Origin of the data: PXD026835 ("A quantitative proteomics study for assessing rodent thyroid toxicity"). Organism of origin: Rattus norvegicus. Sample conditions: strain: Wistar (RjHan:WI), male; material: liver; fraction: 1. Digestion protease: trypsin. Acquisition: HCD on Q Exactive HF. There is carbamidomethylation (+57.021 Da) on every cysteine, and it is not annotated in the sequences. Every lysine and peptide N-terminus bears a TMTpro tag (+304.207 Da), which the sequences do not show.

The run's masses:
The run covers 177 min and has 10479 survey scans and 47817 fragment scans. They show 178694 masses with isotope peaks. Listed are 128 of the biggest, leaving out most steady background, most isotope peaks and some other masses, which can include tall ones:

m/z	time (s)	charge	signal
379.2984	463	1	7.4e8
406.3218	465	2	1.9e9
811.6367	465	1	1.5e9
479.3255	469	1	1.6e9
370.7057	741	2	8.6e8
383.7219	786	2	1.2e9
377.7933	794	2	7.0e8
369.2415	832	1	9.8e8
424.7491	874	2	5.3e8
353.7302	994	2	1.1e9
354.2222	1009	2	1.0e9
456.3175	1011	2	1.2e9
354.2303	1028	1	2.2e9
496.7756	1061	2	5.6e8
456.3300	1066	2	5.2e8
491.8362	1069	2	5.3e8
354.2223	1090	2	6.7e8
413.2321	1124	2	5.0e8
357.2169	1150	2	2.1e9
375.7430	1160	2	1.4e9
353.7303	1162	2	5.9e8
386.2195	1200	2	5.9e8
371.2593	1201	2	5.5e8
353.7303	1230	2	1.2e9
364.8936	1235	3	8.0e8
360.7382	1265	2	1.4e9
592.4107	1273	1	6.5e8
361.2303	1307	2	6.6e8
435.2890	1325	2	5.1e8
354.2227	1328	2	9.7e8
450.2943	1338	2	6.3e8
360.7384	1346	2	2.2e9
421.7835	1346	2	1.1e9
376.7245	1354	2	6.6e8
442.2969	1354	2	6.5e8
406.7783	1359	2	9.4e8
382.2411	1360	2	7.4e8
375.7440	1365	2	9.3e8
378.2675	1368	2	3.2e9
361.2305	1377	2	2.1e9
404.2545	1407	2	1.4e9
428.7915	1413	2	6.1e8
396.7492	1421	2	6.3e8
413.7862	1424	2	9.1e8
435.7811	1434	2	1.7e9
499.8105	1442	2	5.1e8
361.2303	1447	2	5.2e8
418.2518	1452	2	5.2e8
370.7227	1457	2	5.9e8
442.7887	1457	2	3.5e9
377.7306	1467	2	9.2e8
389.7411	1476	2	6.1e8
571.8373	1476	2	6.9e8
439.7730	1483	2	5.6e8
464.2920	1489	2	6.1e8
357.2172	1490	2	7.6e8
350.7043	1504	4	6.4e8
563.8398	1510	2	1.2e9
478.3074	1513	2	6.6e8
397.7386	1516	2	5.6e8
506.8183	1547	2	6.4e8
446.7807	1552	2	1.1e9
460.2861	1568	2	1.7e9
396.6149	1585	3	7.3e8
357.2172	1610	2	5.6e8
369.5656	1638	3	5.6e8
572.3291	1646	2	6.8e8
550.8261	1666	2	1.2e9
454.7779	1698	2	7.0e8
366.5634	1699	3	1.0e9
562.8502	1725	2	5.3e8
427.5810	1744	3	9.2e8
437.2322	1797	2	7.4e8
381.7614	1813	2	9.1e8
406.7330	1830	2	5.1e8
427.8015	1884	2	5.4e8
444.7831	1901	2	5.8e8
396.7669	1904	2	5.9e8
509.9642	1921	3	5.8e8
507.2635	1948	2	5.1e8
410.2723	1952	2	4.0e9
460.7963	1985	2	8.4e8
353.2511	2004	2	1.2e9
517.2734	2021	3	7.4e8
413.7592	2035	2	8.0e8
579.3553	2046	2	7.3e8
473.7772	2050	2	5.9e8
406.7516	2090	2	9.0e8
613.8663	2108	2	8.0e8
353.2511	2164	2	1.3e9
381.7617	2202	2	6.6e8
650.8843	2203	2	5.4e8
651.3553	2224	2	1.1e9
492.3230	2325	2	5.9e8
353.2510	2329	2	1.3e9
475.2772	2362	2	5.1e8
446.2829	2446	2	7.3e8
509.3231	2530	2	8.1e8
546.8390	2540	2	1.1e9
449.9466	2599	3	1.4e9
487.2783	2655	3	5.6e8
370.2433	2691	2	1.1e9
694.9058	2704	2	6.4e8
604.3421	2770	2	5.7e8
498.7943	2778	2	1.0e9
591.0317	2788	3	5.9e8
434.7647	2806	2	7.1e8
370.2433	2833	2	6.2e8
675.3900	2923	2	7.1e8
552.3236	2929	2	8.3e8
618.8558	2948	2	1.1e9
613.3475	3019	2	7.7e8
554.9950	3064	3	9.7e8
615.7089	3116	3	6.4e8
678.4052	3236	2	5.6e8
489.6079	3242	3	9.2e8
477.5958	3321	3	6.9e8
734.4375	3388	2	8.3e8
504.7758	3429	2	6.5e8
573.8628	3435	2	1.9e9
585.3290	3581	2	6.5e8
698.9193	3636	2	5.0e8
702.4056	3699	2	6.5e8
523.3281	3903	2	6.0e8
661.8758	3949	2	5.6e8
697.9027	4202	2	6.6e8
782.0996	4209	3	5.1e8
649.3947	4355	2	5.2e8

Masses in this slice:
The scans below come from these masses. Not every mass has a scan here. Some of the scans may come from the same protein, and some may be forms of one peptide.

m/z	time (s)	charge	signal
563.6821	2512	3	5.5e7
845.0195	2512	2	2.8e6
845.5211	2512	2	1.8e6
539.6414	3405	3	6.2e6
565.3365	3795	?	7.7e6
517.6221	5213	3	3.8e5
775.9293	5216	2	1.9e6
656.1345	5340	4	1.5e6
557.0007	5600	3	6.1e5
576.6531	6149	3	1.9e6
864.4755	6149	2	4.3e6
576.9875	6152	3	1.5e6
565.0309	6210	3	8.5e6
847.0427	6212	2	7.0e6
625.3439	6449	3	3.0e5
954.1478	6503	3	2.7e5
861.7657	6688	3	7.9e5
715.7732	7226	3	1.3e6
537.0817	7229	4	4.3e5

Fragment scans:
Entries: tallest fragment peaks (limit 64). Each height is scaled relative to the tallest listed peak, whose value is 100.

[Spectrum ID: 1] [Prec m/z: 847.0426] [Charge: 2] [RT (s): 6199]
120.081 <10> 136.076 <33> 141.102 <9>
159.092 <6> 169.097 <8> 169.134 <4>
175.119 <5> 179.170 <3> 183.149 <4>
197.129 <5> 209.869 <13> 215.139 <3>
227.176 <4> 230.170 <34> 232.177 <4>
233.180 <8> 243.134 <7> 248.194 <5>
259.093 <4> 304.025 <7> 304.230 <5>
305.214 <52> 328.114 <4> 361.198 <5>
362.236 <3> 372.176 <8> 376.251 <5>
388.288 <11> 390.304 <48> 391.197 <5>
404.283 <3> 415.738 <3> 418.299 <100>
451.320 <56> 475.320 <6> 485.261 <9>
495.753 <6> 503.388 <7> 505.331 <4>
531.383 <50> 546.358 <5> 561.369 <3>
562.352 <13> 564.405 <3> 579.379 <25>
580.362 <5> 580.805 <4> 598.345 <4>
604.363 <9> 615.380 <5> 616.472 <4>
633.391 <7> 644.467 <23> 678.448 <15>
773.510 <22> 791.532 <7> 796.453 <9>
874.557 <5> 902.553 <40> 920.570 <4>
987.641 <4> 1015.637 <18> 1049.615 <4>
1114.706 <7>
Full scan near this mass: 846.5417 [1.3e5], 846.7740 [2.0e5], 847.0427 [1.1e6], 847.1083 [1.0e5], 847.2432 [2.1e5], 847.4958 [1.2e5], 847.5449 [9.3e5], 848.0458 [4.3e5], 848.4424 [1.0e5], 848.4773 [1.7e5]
Peak identities: [(418.299, "b1+"), (451.320, "y1+"), (305.214, "tag ion"), (531.383, "b2+"), (390.304, "a1+"), (902.553, "b5+"), (579.379, "y2+"), (644.467, "b3+"), (773.510, "b4+"), (1015.637, "b6+"), (678.448, "y3+"), (562.352, "y2-NH3+"), (485.261, "internal-ILEE"), (372.176, "internal-LEE"), (243.134, "internal-LE"), (791.532, "y4+"), (1114.706, "b7+"), (503.388, "a2+"), (874.557, "a5+"), (227.176, "internal-IL"), (920.570, "y5+"), (1049.615, "y6+"), (259.093, "internal-EE"), (616.472, "a3+"), (987.641, "a6+"), (215.139, "internal-LE-CO"), (561.369, "y2-H2O+")]
Leading candidate: IILEELVQK
How sure: confident
Source protein: UDP-glucuronosyltransferase 2B15 (Ugt2b15, P36511)

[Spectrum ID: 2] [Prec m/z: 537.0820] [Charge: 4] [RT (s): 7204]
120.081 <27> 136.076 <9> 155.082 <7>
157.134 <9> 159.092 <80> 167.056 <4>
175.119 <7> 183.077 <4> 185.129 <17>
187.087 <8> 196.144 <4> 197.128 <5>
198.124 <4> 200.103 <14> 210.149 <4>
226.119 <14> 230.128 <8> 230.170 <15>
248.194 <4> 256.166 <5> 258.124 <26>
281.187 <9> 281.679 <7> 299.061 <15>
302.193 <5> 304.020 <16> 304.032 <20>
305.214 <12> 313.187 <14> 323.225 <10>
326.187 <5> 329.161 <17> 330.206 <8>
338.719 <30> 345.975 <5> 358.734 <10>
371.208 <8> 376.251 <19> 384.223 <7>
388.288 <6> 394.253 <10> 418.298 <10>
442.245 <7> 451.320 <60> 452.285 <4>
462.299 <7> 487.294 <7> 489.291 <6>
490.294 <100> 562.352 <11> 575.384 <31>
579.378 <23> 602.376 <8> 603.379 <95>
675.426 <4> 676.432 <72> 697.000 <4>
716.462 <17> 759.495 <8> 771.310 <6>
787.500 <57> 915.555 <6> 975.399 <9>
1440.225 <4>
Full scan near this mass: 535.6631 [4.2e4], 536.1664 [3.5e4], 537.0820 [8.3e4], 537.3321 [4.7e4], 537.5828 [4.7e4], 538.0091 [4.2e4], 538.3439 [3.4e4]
Peak identities: [(490.294, "b2+"), (603.379, "b3+"), (159.092, "imm W"), (676.432, "y3+"), (451.320, "y1+"), (787.500, "b5+"), (575.384, "a3+"), (338.719, "y3++"), (258.124, "internal-AW"), (579.378, "y2+"), (376.251, "b1+"), (185.129, "internal-IA"), (329.161, "internal-AWA"), (716.462, "b4+"), (313.187, "internal-LAQ"), (200.103, "internal-AQ"), (226.119, "internal-PQ"), (305.214, "tag ion"), (562.352, "y2-NH3+"), (157.134, "internal-IA-CO"), (230.128, "internal-AW-CO"), (330.206, "y3-NH3++"), (371.208, "internal-IAW"), (462.299, "a2+"), (281.679, "y2-NH3++"), (384.223, "internal-ALAQ"), (442.245, "internal-IAWA"), (256.166, "internal-ALA"), (198.124, "internal-PQ-CO")]
Leading candidate: ANIIAWALAQIPQK
How sure: confident
Source protein: UDP-glucuronosyltransferase 2B15 (Ugt2b15, P36511)

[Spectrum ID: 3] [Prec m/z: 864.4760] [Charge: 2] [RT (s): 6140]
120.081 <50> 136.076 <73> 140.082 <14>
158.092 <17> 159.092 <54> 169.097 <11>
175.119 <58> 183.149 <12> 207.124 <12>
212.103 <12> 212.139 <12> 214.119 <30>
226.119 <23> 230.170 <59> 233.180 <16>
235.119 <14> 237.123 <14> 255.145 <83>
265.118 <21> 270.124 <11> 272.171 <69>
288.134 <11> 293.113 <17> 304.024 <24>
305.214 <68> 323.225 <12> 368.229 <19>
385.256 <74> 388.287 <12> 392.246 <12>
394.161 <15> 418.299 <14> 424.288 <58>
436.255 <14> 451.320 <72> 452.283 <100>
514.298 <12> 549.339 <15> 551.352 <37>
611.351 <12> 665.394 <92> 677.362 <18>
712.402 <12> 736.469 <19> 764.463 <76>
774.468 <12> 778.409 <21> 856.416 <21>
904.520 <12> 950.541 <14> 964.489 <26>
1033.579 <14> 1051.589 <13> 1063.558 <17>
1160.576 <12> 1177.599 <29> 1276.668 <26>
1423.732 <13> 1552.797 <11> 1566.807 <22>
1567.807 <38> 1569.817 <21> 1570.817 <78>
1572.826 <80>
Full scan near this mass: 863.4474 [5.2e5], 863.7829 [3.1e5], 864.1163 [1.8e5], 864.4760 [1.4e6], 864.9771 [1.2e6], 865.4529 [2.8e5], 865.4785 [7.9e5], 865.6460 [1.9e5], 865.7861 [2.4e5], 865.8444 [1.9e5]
Peak identities: [(452.283, "b1+"), (665.394, "b3+"), (255.145, "y2-NH3+"), (764.463, "b4+"), (385.256, "y3+"), (136.076, "imm Y"), (272.171, "y2+"), (305.214, "tag ion"), (424.288, "a1+"), (175.119, "y1+"), (159.092, "imm W"), (120.081, "imm F"), (551.352, "b2+"), (214.119, "internal-VN"), (1177.599, "y9+"), (964.489, "y7+"), (1276.668, "y10+"), (778.409, "y6+"), (265.118, "internal-TY"), (736.469, "a4+"), (368.229, "y3-NH3+"), (677.362, "y5+"), (1063.558, "y8+"), (158.092, "y1-NH3+"), (293.113, "internal-YE"), (394.161, "internal-TYE"), (1033.579, "b6-H2O+"), (237.123, "internal-TY-CO"), (950.541, "b5+"), (1051.589, "b6+"), (1160.576, "y9-NH3+"), (514.298, "y4+"), (270.124, "internal-WT-H2O"), (288.134, "internal-WT")]
Leading candidate: FVNVWTYELPR
How sure: confident
Source protein: UDP-glucuronosyltransferase 2B15 (Ugt2b15, P36511)

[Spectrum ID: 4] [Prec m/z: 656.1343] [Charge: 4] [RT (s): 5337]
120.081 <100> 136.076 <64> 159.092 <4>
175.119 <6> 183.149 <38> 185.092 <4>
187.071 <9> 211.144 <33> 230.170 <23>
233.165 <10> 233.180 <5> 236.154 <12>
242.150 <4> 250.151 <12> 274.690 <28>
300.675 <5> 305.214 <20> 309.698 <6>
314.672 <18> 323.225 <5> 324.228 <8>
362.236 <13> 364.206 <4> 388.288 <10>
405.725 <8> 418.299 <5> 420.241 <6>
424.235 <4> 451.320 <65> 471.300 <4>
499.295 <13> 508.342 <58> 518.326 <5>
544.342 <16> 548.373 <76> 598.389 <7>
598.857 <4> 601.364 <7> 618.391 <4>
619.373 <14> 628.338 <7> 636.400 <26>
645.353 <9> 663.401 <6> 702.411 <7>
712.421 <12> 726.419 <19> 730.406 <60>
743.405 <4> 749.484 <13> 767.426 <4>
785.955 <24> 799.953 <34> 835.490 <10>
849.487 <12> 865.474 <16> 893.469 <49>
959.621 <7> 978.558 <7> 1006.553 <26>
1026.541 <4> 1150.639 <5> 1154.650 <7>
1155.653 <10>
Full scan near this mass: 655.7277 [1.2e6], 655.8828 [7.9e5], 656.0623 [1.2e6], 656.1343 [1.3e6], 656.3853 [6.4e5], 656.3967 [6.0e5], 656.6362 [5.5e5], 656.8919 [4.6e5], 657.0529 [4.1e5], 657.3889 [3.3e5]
Peak identities: [(120.081, "imm F"), (548.373, "y2+"), (451.320, "y1+"), (799.953, "b12++"), (274.690, "y2++"), (305.214, "tag ion"), (726.419, "b11++"), (314.672, "b3++"), (499.295, "b2+"), (362.236, "b1+"), (250.151, "b2++"), (849.487, "b13++"), (405.725, "b5-H2O++"), (628.338, "b3+"), (663.401, "y3+"), (471.300, "a2+"), (598.857, "b8++"), (364.206, "b4++")]
Leading candidate: GHEVTVLRPSAFVFLDPK with an M+1 precursor
How sure: confident
Source protein: UDP-glucuronosyltransferase 2B15 (Ugt2b15, P36511)

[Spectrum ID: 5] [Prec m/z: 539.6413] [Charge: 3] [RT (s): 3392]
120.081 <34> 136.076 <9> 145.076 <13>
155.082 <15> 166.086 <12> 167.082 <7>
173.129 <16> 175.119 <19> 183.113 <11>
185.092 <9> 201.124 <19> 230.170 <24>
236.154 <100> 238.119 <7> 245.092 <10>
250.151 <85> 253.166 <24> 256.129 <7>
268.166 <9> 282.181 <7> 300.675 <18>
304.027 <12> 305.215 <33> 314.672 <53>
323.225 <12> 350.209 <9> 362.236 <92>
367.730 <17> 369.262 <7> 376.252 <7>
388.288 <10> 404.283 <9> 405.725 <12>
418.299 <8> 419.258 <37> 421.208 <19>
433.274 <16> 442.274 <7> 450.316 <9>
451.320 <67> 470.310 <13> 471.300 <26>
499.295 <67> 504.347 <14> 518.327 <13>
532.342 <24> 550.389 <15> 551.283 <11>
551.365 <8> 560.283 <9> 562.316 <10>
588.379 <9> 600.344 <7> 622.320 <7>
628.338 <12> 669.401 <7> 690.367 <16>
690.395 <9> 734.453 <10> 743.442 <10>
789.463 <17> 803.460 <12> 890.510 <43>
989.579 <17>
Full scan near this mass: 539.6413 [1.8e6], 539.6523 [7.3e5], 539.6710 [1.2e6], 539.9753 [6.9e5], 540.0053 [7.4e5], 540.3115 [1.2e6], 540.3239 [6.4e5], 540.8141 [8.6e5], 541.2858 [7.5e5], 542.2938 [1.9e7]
Peak identities: [(362.236, "b1+"), (250.151, "b2++"), (499.295, "b2+"), (314.672, "b3++"), (890.510, "y8+"), (120.081, "imm F"), (305.215, "tag ion"), (471.300, "a2+"), (201.124, "internal-VT"), (421.208, "y4+"), (989.579, "y9+"), (789.463, "y7+"), (173.129, "internal-VT-CO"), (470.310, "internal-TVLR"), (166.086, "y1+"), (628.338, "b3+"), (405.725, "b5-H2O++"), (183.113, "internal-VT-H2O"), (185.092, "internal-PS"), (690.395, "y6+"), (560.283, "y5-NH3+"), (167.082, "internal-PS-H2O"), (256.129, "internal-PSA"), (369.262, "internal-VLR"), (600.344, "a3+"), (238.119, "internal-PSA-H2O")]
Leading candidate: GHEVTVLRPSAF
How sure: confident
Source protein: UDP-glucuronosyltransferase 2B15 (Ugt2b15, P36511)

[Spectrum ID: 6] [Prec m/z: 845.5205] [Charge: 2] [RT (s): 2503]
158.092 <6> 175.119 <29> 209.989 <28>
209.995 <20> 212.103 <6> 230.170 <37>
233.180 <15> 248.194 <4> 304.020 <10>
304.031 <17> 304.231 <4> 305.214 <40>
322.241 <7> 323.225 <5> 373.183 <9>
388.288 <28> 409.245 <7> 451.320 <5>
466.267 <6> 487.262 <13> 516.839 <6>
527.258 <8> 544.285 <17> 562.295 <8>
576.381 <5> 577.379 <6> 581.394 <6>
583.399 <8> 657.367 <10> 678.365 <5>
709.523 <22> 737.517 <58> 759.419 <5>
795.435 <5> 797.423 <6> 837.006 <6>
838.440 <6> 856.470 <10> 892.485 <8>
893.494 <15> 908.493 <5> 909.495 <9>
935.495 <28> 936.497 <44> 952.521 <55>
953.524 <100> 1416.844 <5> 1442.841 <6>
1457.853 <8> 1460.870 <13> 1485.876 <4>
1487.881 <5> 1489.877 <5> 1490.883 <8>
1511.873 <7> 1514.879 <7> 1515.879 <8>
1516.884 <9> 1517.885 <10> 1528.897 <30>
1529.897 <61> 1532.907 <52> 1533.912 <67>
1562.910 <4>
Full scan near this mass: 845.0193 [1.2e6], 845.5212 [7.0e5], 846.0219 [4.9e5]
Peak identities: [(953.524, "y9+ isotope"), (737.517, "b1+"), (952.521, "y9+"), (936.497, "y9-NH3+ isotope"), (305.214, "tag ion"), (175.119, "y1+"), (935.495, "y9-NH3+"), (709.523, "a1+"), (544.285, "y5+"), (487.262, "y4+"), (657.367, "y6+"), (373.183, "y3-NH3+"), (527.258, "y5-NH3+"), (409.245, "internal-PPTL"), (838.440, "y8-NH3+"), (466.267, "internal-PPTLG"), (158.092, "y1-NH3+")]
Leading candidate: KPPTLGPNTR with an M+1 precursor
How sure: confident
Source protein: UDP-glucuronosyltransferase 2B15 (Ugt2b15, P36511)

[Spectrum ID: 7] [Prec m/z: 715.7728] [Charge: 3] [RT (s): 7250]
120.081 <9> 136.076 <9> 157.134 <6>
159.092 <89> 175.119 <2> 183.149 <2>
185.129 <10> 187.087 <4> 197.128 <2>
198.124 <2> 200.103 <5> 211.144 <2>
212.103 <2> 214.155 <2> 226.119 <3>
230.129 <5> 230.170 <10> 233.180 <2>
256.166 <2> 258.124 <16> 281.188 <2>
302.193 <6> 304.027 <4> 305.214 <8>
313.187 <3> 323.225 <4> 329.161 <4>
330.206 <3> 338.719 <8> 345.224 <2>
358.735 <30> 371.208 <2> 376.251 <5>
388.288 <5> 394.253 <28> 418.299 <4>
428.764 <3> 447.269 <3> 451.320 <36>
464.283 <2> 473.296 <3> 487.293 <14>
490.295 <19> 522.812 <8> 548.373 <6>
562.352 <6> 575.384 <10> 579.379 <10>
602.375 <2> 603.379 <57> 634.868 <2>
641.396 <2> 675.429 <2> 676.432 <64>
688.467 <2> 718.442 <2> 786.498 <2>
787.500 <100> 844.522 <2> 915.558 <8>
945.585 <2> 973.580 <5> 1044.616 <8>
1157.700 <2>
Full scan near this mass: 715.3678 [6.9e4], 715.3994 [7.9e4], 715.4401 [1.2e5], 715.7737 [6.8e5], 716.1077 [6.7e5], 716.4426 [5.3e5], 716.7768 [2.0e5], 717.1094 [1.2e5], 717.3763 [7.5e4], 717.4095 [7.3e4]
Same neutral mass as scan 2, at another charge. Shared peaks include that scan's b1+, b2+, b3+, b5+, y1+, y2+, y3+ and y3++.
Peak identities: [(787.500, "b5+"), (159.092, "imm W"), (676.432, "y3+"), (603.379, "b3+"), (451.320, "y1+"), (490.295, "b2+"), (258.124, "internal-AW"), (579.379, "y2+"), (185.129, "internal-IA"), (575.384, "a3+"), (305.214, "tag ion"), (1044.616, "b7+"), (338.719, "y3++"), (157.134, "internal-IA-CO"), (562.352, "y2-NH3+"), (376.251, "b1+"), (200.103, "internal-AQ"), (973.580, "b6+"), (230.129, "internal-AW-CO"), (329.161, "internal-AWA"), (226.119, "internal-PQ"), (330.206, "y3-NH3++"), (313.187, "internal-LAQ"), (371.208, "internal-IAW"), (945.585, "a6+"), (256.166, "internal-ALA"), (198.124, "internal-PQ-CO"), (183.149, "internal-IP-CO"), (211.144, "internal-IP"), (1157.700, "b8+")]
Leading candidate: ANIIAWALAQIPQK
How sure: confident
Source protein: UDP-glucuronosyltransferase 2B15 (Ugt2b15, P36511)

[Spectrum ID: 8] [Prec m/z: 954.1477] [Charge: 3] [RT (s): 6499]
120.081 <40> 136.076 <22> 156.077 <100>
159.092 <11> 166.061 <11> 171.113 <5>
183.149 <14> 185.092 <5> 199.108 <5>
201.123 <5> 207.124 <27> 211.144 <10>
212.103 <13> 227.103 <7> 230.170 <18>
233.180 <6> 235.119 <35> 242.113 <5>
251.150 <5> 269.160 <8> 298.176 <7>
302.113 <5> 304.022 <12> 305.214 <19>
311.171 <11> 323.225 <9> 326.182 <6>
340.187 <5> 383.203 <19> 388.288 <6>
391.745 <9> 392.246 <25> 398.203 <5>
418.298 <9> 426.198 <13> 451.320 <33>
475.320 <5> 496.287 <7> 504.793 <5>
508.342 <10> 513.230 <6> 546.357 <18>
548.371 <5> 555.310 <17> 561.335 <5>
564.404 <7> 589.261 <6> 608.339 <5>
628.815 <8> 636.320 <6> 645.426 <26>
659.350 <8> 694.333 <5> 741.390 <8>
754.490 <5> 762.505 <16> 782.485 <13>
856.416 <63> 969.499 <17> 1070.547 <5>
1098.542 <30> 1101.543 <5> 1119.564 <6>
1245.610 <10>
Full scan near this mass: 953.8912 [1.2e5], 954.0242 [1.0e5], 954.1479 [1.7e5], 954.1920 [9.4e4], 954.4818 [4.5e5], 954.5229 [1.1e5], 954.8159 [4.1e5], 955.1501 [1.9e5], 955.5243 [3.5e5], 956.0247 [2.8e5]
Peak identities: [(156.077, "y1+"), (856.416, "b4+"), (120.081, "imm F"), (235.119, "internal-PH"), (1098.542, "b6+"), (207.124, "internal-PH-CO"), (392.246, "b1+"), (136.076, "imm Y"), (305.214, "tag ion"), (383.203, "y4+"), (555.310, "b2+"), (969.499, "b5+"), (183.149, "internal-PI-CO"), (426.198, "internal-PNVD"), (212.103, "internal-PN"), (311.171, "internal-PNV"), (159.092, "imm W"), (1245.610, "b7+"), (211.144, "internal-PI"), (269.160, "y2+"), (741.390, "b3+"), (659.350, "y6+"), (496.287, "y5+"), (298.176, "internal-PIS"), (326.182, "y3+"), (589.261, "internal-PNVDY"), (201.123, "internal-IS"), (1070.547, "a6+"), (302.113, "internal-WD"), (251.150, "y2-H2O+"), (1101.543, "b16++"), (398.203, "internal-SPNV"), (171.113, "internal-IG"), (185.092, "internal-SP"), (608.339, "internal-PISPNV")]
Leading candidate: SYWDLEFPHPISPNVDYIGGLH
How sure: confident
Source protein: UDP-glucuronosyltransferase 2B15 (Ugt2b15, P36511)

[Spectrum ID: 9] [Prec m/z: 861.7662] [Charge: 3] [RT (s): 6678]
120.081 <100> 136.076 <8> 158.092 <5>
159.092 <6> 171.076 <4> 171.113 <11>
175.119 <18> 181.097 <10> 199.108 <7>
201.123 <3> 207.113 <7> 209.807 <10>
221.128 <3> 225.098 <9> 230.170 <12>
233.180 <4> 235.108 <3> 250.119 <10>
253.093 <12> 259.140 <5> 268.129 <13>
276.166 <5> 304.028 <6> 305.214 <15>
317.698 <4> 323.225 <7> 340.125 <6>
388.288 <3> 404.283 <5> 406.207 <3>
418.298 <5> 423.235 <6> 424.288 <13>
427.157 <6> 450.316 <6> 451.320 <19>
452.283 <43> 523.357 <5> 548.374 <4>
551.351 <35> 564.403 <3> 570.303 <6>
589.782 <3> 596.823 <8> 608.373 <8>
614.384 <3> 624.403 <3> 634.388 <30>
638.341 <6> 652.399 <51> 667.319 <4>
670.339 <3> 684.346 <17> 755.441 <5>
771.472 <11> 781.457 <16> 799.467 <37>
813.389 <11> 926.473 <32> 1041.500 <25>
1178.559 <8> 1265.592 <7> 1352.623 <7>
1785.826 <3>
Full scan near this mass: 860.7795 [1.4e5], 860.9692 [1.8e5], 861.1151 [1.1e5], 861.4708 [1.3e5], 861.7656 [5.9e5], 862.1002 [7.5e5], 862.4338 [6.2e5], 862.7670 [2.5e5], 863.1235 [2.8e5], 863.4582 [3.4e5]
Peak identities: [(120.081, "imm F"), (652.399, "b3+"), (452.283, "b1+"), (799.467, "b4+"), (551.351, "b2+"), (926.473, "y7+"), (634.388, "b3-H2O+"), (1041.500, "y8+"), (175.119, "y1+"), (684.346, "y5+"), (781.457, "b4-H2O+"), (305.214, "tag ion"), (424.288, "a1+"), (253.093, "internal-HD"), (171.113, "internal-PT-CO"), (813.389, "y6+"), (771.472, "a4+"), (181.097, "internal-PT-H2O"), (225.098, "internal-SH"), (1178.559, "y9+"), (199.108, "internal-PT"), (1352.623, "y11+"), (1265.592, "y10+"), (207.113, "internal-SF-CO"), (340.125, "internal-SHD"), (423.235, "y3+"), (570.303, "y4+"), (427.157, "internal-SSHD"), (276.166, "y2+"), (259.140, "y2-NH3+"), (523.357, "a2+"), (158.092, "y1-NH3+"), (667.319, "y5-NH3+"), (589.782, "y9++"), (201.123, "internal-VT"), (406.207, "y3-NH3+"), (624.403, "a3+"), (235.108, "internal-SF")]
Leading candidate: FVTFPTSFSSHDLENFFTR
How sure: confident
Source protein: UDP-glucuronosyltransferase 2B15 (Ugt2b15, P36511)

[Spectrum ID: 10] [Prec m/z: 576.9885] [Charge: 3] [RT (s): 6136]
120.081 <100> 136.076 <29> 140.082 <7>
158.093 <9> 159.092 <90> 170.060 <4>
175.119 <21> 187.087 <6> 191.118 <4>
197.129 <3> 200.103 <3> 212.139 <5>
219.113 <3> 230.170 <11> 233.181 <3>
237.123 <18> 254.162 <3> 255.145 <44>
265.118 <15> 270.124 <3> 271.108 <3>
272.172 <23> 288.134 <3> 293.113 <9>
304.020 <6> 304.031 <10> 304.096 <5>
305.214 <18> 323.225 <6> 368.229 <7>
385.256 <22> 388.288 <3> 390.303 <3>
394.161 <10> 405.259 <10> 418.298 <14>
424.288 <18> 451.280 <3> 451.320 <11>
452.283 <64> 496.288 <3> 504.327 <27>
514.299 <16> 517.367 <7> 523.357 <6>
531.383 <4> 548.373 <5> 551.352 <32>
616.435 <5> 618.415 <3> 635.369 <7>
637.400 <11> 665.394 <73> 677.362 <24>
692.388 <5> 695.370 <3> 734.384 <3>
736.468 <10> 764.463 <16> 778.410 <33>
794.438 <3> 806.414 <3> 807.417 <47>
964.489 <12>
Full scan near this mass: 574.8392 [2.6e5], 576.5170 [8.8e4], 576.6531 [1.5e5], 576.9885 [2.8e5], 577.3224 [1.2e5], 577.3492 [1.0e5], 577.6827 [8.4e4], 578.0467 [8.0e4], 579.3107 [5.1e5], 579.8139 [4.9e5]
Peak identities: [(120.081, "imm F"), (159.092, "imm W"), (665.394, "b3+"), (452.283, "b1+"), (255.145, "y2-NH3+"), (778.410, "y6+"), (551.352, "b2+"), (136.076, "imm Y"), (677.362, "y5+"), (272.172, "y2+"), (385.256, "y3+"), (175.119, "y1+"), (424.288, "a1+"), (305.214, "tag ion"), (237.123, "internal-TY-CO"), (764.463, "b4+"), (514.299, "y4+"), (265.118, "internal-TY"), (964.489, "y7+"), (637.400, "a3+"), (394.161, "internal-TYE"), (736.468, "a4+"), (293.113, "internal-YE"), (158.093, "y1-NH3+"), (368.229, "y3-NH3+"), (523.357, "a2+"), (270.124, "internal-WT-H2O"), (496.288, "y4-H2O+"), (288.134, "internal-WT"), (254.162, "y2-H2O+")]
Leading candidate: FVNVWTYELPR with an M+1 precursor
How sure: confident
Source protein: UDP-glucuronosyltransferase 2B15 (Ugt2b15, P36511)

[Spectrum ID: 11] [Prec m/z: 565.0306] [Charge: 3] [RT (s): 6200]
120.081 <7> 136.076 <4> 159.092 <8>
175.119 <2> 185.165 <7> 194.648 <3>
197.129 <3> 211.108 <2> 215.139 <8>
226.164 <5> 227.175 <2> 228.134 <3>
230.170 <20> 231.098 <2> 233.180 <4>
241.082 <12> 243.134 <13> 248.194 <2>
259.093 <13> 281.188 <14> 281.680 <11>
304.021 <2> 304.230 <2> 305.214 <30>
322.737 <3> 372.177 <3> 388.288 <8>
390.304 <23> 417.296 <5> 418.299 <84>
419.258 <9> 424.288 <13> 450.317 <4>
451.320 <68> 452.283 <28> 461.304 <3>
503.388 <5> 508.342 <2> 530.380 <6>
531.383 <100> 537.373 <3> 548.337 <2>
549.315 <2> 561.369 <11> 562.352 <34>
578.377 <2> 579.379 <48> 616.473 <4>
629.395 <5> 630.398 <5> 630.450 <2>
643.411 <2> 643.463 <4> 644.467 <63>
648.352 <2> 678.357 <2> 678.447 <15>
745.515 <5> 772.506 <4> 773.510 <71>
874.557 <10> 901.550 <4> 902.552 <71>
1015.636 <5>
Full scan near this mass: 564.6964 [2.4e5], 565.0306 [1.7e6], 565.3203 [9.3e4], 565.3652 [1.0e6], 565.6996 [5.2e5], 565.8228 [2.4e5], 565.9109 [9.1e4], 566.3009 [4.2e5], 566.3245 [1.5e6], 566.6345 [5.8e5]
Same neutral mass as scan 1, at another charge and at about the same time. The peaks in common include scan 1's b2+, b3+, b4+, b5+, b6+, y1+, y2+ and y3+.
Peak identities: [(531.383, "b2+"), (418.299, "b1+"), (773.510, "b4+"), (902.552, "b5+"), (451.320, "y1+"), (644.467, "b3+"), (579.379, "y2+"), (562.352, "y2-NH3+"), (305.214, "tag ion"), (390.304, "a1+"), (678.447, "y3+"), (259.093, "internal-EE"), (243.134, "internal-LE"), (241.082, "internal-EE-H2O"), (561.369, "y2-H2O+"), (281.680, "y2-NH3++"), (874.557, "a5+"), (215.139, "internal-LE-CO"), (745.515, "a4+"), (1015.636, "b6+"), (503.388, "a2+"), (226.164, "y1++"), (629.395, "y8-H2O++"), (616.473, "a3+"), (372.177, "internal-LEE"), (228.134, "internal-VQ"), (231.098, "internal-EE-CO"), (227.175, "internal-IL")]
Leading candidate: IILEELVQK
How sure: confident
Source protein: UDP-glucuronosyltransferase 2B15 (Ugt2b15, P36511)

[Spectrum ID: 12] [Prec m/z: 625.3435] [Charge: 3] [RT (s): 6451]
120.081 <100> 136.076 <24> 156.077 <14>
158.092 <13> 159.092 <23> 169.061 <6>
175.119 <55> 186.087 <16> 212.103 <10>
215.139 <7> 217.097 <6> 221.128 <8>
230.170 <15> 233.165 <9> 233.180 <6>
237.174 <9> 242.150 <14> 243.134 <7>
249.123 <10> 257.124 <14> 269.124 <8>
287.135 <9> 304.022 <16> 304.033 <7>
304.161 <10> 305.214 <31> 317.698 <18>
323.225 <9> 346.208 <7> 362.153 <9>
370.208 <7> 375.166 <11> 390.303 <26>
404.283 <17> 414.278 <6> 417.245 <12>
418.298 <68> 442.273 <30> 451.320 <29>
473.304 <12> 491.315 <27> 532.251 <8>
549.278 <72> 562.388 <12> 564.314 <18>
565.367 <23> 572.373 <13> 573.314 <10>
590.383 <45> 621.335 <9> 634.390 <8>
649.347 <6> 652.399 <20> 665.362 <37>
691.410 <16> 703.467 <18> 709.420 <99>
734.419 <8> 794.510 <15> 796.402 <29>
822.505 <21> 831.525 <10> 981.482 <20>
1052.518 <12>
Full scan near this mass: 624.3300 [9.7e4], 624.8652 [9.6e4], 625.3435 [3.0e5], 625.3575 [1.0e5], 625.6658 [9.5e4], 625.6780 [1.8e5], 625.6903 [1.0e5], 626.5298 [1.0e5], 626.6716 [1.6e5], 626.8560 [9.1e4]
Peak identities: [(120.081, "imm F"), (709.420, "b4+"), (418.298, "b1+"), (175.119, "y1+"), (665.362, "y5+"), (305.214, "tag ion"), (796.402, "y6+"), (390.303, "a1+"), (565.367, "b2+"), (822.505, "b5+"), (652.399, "b3+"), (981.482, "y8+"), (564.314, "y4+"), (691.410, "b4-H2O+"), (186.087, "internal-GQ"), (794.510, "a5+"), (257.124, "internal-AGQ"), (242.150, "internal-GLA"), (158.092, "y1-NH3+"), (417.245, "y3+"), (1052.518, "y9+"), (304.161, "y2+"), (249.123, "internal-TF"), (287.135, "y2-NH3+"), (634.390, "b3-H2O+"), (221.128, "internal-TF-CO"), (215.139, "internal-IE-CO"), (370.208, "internal-LAGQ"), (243.134, "internal-IE")]
Leading candidate: IFSGLAGQMTFIER
How sure: confident
Source protein: UDP-glucuronosyltransferase 2B15 (Ugt2b15, P36511)

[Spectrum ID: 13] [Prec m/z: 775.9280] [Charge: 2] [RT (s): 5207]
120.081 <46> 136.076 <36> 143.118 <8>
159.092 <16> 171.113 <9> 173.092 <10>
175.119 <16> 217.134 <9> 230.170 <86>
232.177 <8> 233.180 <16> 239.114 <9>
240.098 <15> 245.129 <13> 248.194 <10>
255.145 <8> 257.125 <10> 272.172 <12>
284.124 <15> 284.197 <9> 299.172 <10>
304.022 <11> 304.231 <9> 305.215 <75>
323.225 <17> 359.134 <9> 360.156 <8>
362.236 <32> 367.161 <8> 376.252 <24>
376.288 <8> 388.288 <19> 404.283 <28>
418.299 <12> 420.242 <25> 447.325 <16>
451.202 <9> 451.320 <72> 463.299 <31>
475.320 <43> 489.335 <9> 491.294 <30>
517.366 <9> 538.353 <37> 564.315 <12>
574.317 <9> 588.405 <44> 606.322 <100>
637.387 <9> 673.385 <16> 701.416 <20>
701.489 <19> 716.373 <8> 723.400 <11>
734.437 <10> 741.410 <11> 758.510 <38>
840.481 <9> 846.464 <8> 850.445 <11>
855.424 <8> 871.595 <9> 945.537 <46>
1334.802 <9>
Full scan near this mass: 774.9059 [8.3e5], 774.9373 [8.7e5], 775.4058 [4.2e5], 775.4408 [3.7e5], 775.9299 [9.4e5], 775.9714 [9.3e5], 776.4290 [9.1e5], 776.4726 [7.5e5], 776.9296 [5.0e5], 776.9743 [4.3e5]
Peak identities: [(606.322, "b2+"), (305.215, "tag ion"), (451.320, "y1+"), (945.537, "y5+"), (120.081, "imm F"), (538.353, "y2+"), (136.076, "imm Y"), (463.299, "a1+"), (491.294, "b1+"), (701.416, "y3+"), (159.092, "imm W"), (850.445, "b4+"), (360.156, "internal-DPF")]
Leading candidate: WDPFYSK
How sure: confident
Source protein: UDP-glucuronosyltransferase 2B15 (Ugt2b15, P36511)

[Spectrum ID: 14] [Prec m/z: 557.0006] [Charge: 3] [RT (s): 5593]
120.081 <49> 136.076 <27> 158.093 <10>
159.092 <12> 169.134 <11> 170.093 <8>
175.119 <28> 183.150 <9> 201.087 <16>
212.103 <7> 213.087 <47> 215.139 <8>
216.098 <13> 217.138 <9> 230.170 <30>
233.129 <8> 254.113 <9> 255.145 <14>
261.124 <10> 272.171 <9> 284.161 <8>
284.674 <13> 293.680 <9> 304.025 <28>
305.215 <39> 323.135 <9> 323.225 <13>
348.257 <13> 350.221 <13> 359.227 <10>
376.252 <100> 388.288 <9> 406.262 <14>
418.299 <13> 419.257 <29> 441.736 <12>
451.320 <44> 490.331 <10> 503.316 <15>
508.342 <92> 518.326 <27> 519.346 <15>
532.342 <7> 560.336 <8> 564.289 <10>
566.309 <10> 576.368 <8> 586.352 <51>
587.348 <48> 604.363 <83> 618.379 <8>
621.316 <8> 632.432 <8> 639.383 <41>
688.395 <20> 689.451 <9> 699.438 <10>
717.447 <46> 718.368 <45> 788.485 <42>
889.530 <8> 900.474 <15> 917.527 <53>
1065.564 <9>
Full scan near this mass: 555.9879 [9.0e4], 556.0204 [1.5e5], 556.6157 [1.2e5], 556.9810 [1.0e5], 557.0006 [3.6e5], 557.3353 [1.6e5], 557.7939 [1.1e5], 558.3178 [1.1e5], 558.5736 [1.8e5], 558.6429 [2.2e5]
Peak identities: [(508.342, "y2+"), (604.363, "b3+"), (917.527, "b6+"), (586.352, "b3-H2O+"), (717.447, "b4+"), (451.320, "y1+"), (788.485, "b5+"), (639.383, "y3+"), (305.215, "tag ion"), (503.316, "b2+"), (699.438, "b4-H2O+"), (490.331, "y2-H2O+"), (689.451, "a4+"), (576.368, "a3+"), (889.530, "a6+")]
Leading candidate: PTTLAEIMGK
How sure: confident
Source protein: UDP-glucuronosyltransferase 2B15 (Ugt2b15, P36511)

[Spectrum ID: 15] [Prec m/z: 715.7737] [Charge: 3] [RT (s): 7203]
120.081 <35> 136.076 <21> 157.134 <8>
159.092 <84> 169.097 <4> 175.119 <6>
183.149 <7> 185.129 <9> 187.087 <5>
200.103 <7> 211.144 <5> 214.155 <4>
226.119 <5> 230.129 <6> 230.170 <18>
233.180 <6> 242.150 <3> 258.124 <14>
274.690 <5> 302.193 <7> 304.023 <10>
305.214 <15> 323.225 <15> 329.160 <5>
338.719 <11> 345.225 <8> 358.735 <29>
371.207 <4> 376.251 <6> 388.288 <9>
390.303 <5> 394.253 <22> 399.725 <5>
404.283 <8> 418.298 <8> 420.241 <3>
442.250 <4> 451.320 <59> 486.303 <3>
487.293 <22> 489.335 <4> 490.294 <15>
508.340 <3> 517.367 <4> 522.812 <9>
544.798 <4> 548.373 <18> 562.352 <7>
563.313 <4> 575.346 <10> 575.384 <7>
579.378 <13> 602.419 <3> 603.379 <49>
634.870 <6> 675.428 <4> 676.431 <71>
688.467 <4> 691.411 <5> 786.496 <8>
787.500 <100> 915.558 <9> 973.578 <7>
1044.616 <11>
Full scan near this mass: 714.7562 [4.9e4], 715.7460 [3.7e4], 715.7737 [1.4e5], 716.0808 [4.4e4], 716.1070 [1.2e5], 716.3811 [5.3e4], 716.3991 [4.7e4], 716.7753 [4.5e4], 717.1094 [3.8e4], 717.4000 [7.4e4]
Same neutral mass as scan 2, at another charge and at about the same time. Recurring here: that scan's b1+, b2+, b3+, b5+, y1+, y2+, y3+ and y3++.
Peak identities: [(787.500, "b5+"), (159.092, "imm W"), (676.431, "y3+"), (451.320, "y1+"), (603.379, "b3+"), (305.214, "tag ion"), (490.294, "b2+"), (258.124, "internal-AW"), (579.378, "y2+"), (338.719, "y3++"), (1044.616, "b7+"), (185.129, "internal-IA"), (157.134, "internal-IA-CO"), (575.384, "a3+"), (562.352, "y2-NH3+"), (200.103, "internal-AQ"), (973.578, "b6+"), (183.149, "internal-IP-CO"), (230.129, "internal-AW-CO"), (376.251, "b1+"), (226.119, "internal-PQ"), (329.160, "internal-AWA"), (211.144, "internal-IP"), (214.155, "internal-QI-CO"), (371.207, "internal-IAW"), (242.150, "internal-QI")]
Leading candidate: ANIIAWALAQIPQK
How sure: confident
Source protein: UDP-glucuronosyltransferase 2B15 (Ugt2b15, P36511)

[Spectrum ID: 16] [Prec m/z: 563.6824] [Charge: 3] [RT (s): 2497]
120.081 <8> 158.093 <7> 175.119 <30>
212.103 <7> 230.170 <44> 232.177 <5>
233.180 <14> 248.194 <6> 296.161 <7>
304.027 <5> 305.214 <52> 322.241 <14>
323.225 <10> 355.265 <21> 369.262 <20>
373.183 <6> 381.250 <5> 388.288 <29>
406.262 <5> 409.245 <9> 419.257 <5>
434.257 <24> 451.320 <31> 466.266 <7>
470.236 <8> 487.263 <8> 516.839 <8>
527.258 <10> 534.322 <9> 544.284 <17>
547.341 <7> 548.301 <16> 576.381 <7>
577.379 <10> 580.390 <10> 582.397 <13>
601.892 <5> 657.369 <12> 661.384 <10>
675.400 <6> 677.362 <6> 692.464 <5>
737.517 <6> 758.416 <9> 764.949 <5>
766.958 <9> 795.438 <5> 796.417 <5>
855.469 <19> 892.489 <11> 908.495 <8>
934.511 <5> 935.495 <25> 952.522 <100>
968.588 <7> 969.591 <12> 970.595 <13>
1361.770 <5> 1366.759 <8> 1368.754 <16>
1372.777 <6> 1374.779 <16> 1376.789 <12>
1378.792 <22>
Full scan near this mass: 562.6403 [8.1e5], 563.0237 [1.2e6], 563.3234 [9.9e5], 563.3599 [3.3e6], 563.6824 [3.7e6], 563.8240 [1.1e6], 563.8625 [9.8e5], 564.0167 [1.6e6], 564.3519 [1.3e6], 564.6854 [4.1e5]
Peak identities: [(952.522, "y9+"), (305.214, "tag ion"), (175.119, "y1+"), (935.495, "y9-NH3+"), (369.262, "b1++"), (855.469, "y8+"), (544.284, "y5+"), (657.369, "y6+"), (527.258, "y5-NH3+"), (758.416, "y7+"), (409.245, "internal-PPTL"), (487.263, "y4+"), (470.236, "y4-NH3+"), (516.839, "b4++"), (158.093, "y1-NH3+"), (296.161, "internal-PPT"), (466.266, "internal-PPTLG"), (373.183, "y3-NH3+"), (737.517, "b1+"), (934.511, "y9-H2O+"), (601.892, "b6++")]
Leading candidate: KPPTLGPNTR
How sure: confident
Source protein: UDP-glucuronosyltransferase 2B15 (Ugt2b15, P36511)

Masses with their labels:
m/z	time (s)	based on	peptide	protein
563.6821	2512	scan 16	KPPTLGPNTR	Ugt2b15
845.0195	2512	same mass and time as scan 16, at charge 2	KPPTLGPNTR	Ugt2b15
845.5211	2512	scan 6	KPPTLGPNTR with an M+1 precursor	Ugt2b15
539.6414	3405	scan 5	GHEVTVLRPSAF	Ugt2b15
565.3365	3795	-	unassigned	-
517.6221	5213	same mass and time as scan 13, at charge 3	WDPFYSK	Ugt2b15
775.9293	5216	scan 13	WDPFYSK	Ugt2b15
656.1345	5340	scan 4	GHEVTVLRPSAFVFLDPK with an M+1 precursor	Ugt2b15
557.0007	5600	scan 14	PTTLAEIMGK	Ugt2b15
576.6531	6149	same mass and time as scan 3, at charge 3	FVNVWTYELPR	Ugt2b15
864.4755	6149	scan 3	FVNVWTYELPR	Ugt2b15
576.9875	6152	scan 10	FVNVWTYELPR with an M+1 precursor	Ugt2b15
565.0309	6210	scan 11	IILEELVQK	Ugt2b15
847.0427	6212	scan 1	IILEELVQK	Ugt2b15
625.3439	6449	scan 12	IFSGLAGQMTFIER	Ugt2b15
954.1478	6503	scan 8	SYWDLEFPHPISPNVDYIGGLH	Ugt2b15
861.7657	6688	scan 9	FVTFPTSFSSHDLENFFTR	Ugt2b15
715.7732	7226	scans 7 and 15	ANIIAWALAQIPQK	Ugt2b15
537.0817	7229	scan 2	ANIIAWALAQIPQK	Ugt2b15

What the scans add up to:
- Scans 1, 2, 3, 4, 5, 6, 7, 8, 9, 10, 11, 12, 13, 14, 15 and 16: 11 peptides of UDP-glucuronosyltransferase 2B15 (Ugt2b15, P36511). These scans cover residues 41-67, 74-103, 198-211, 233-239, 244-253, 261-282, 322-335 and 344-353 of its 530 residues.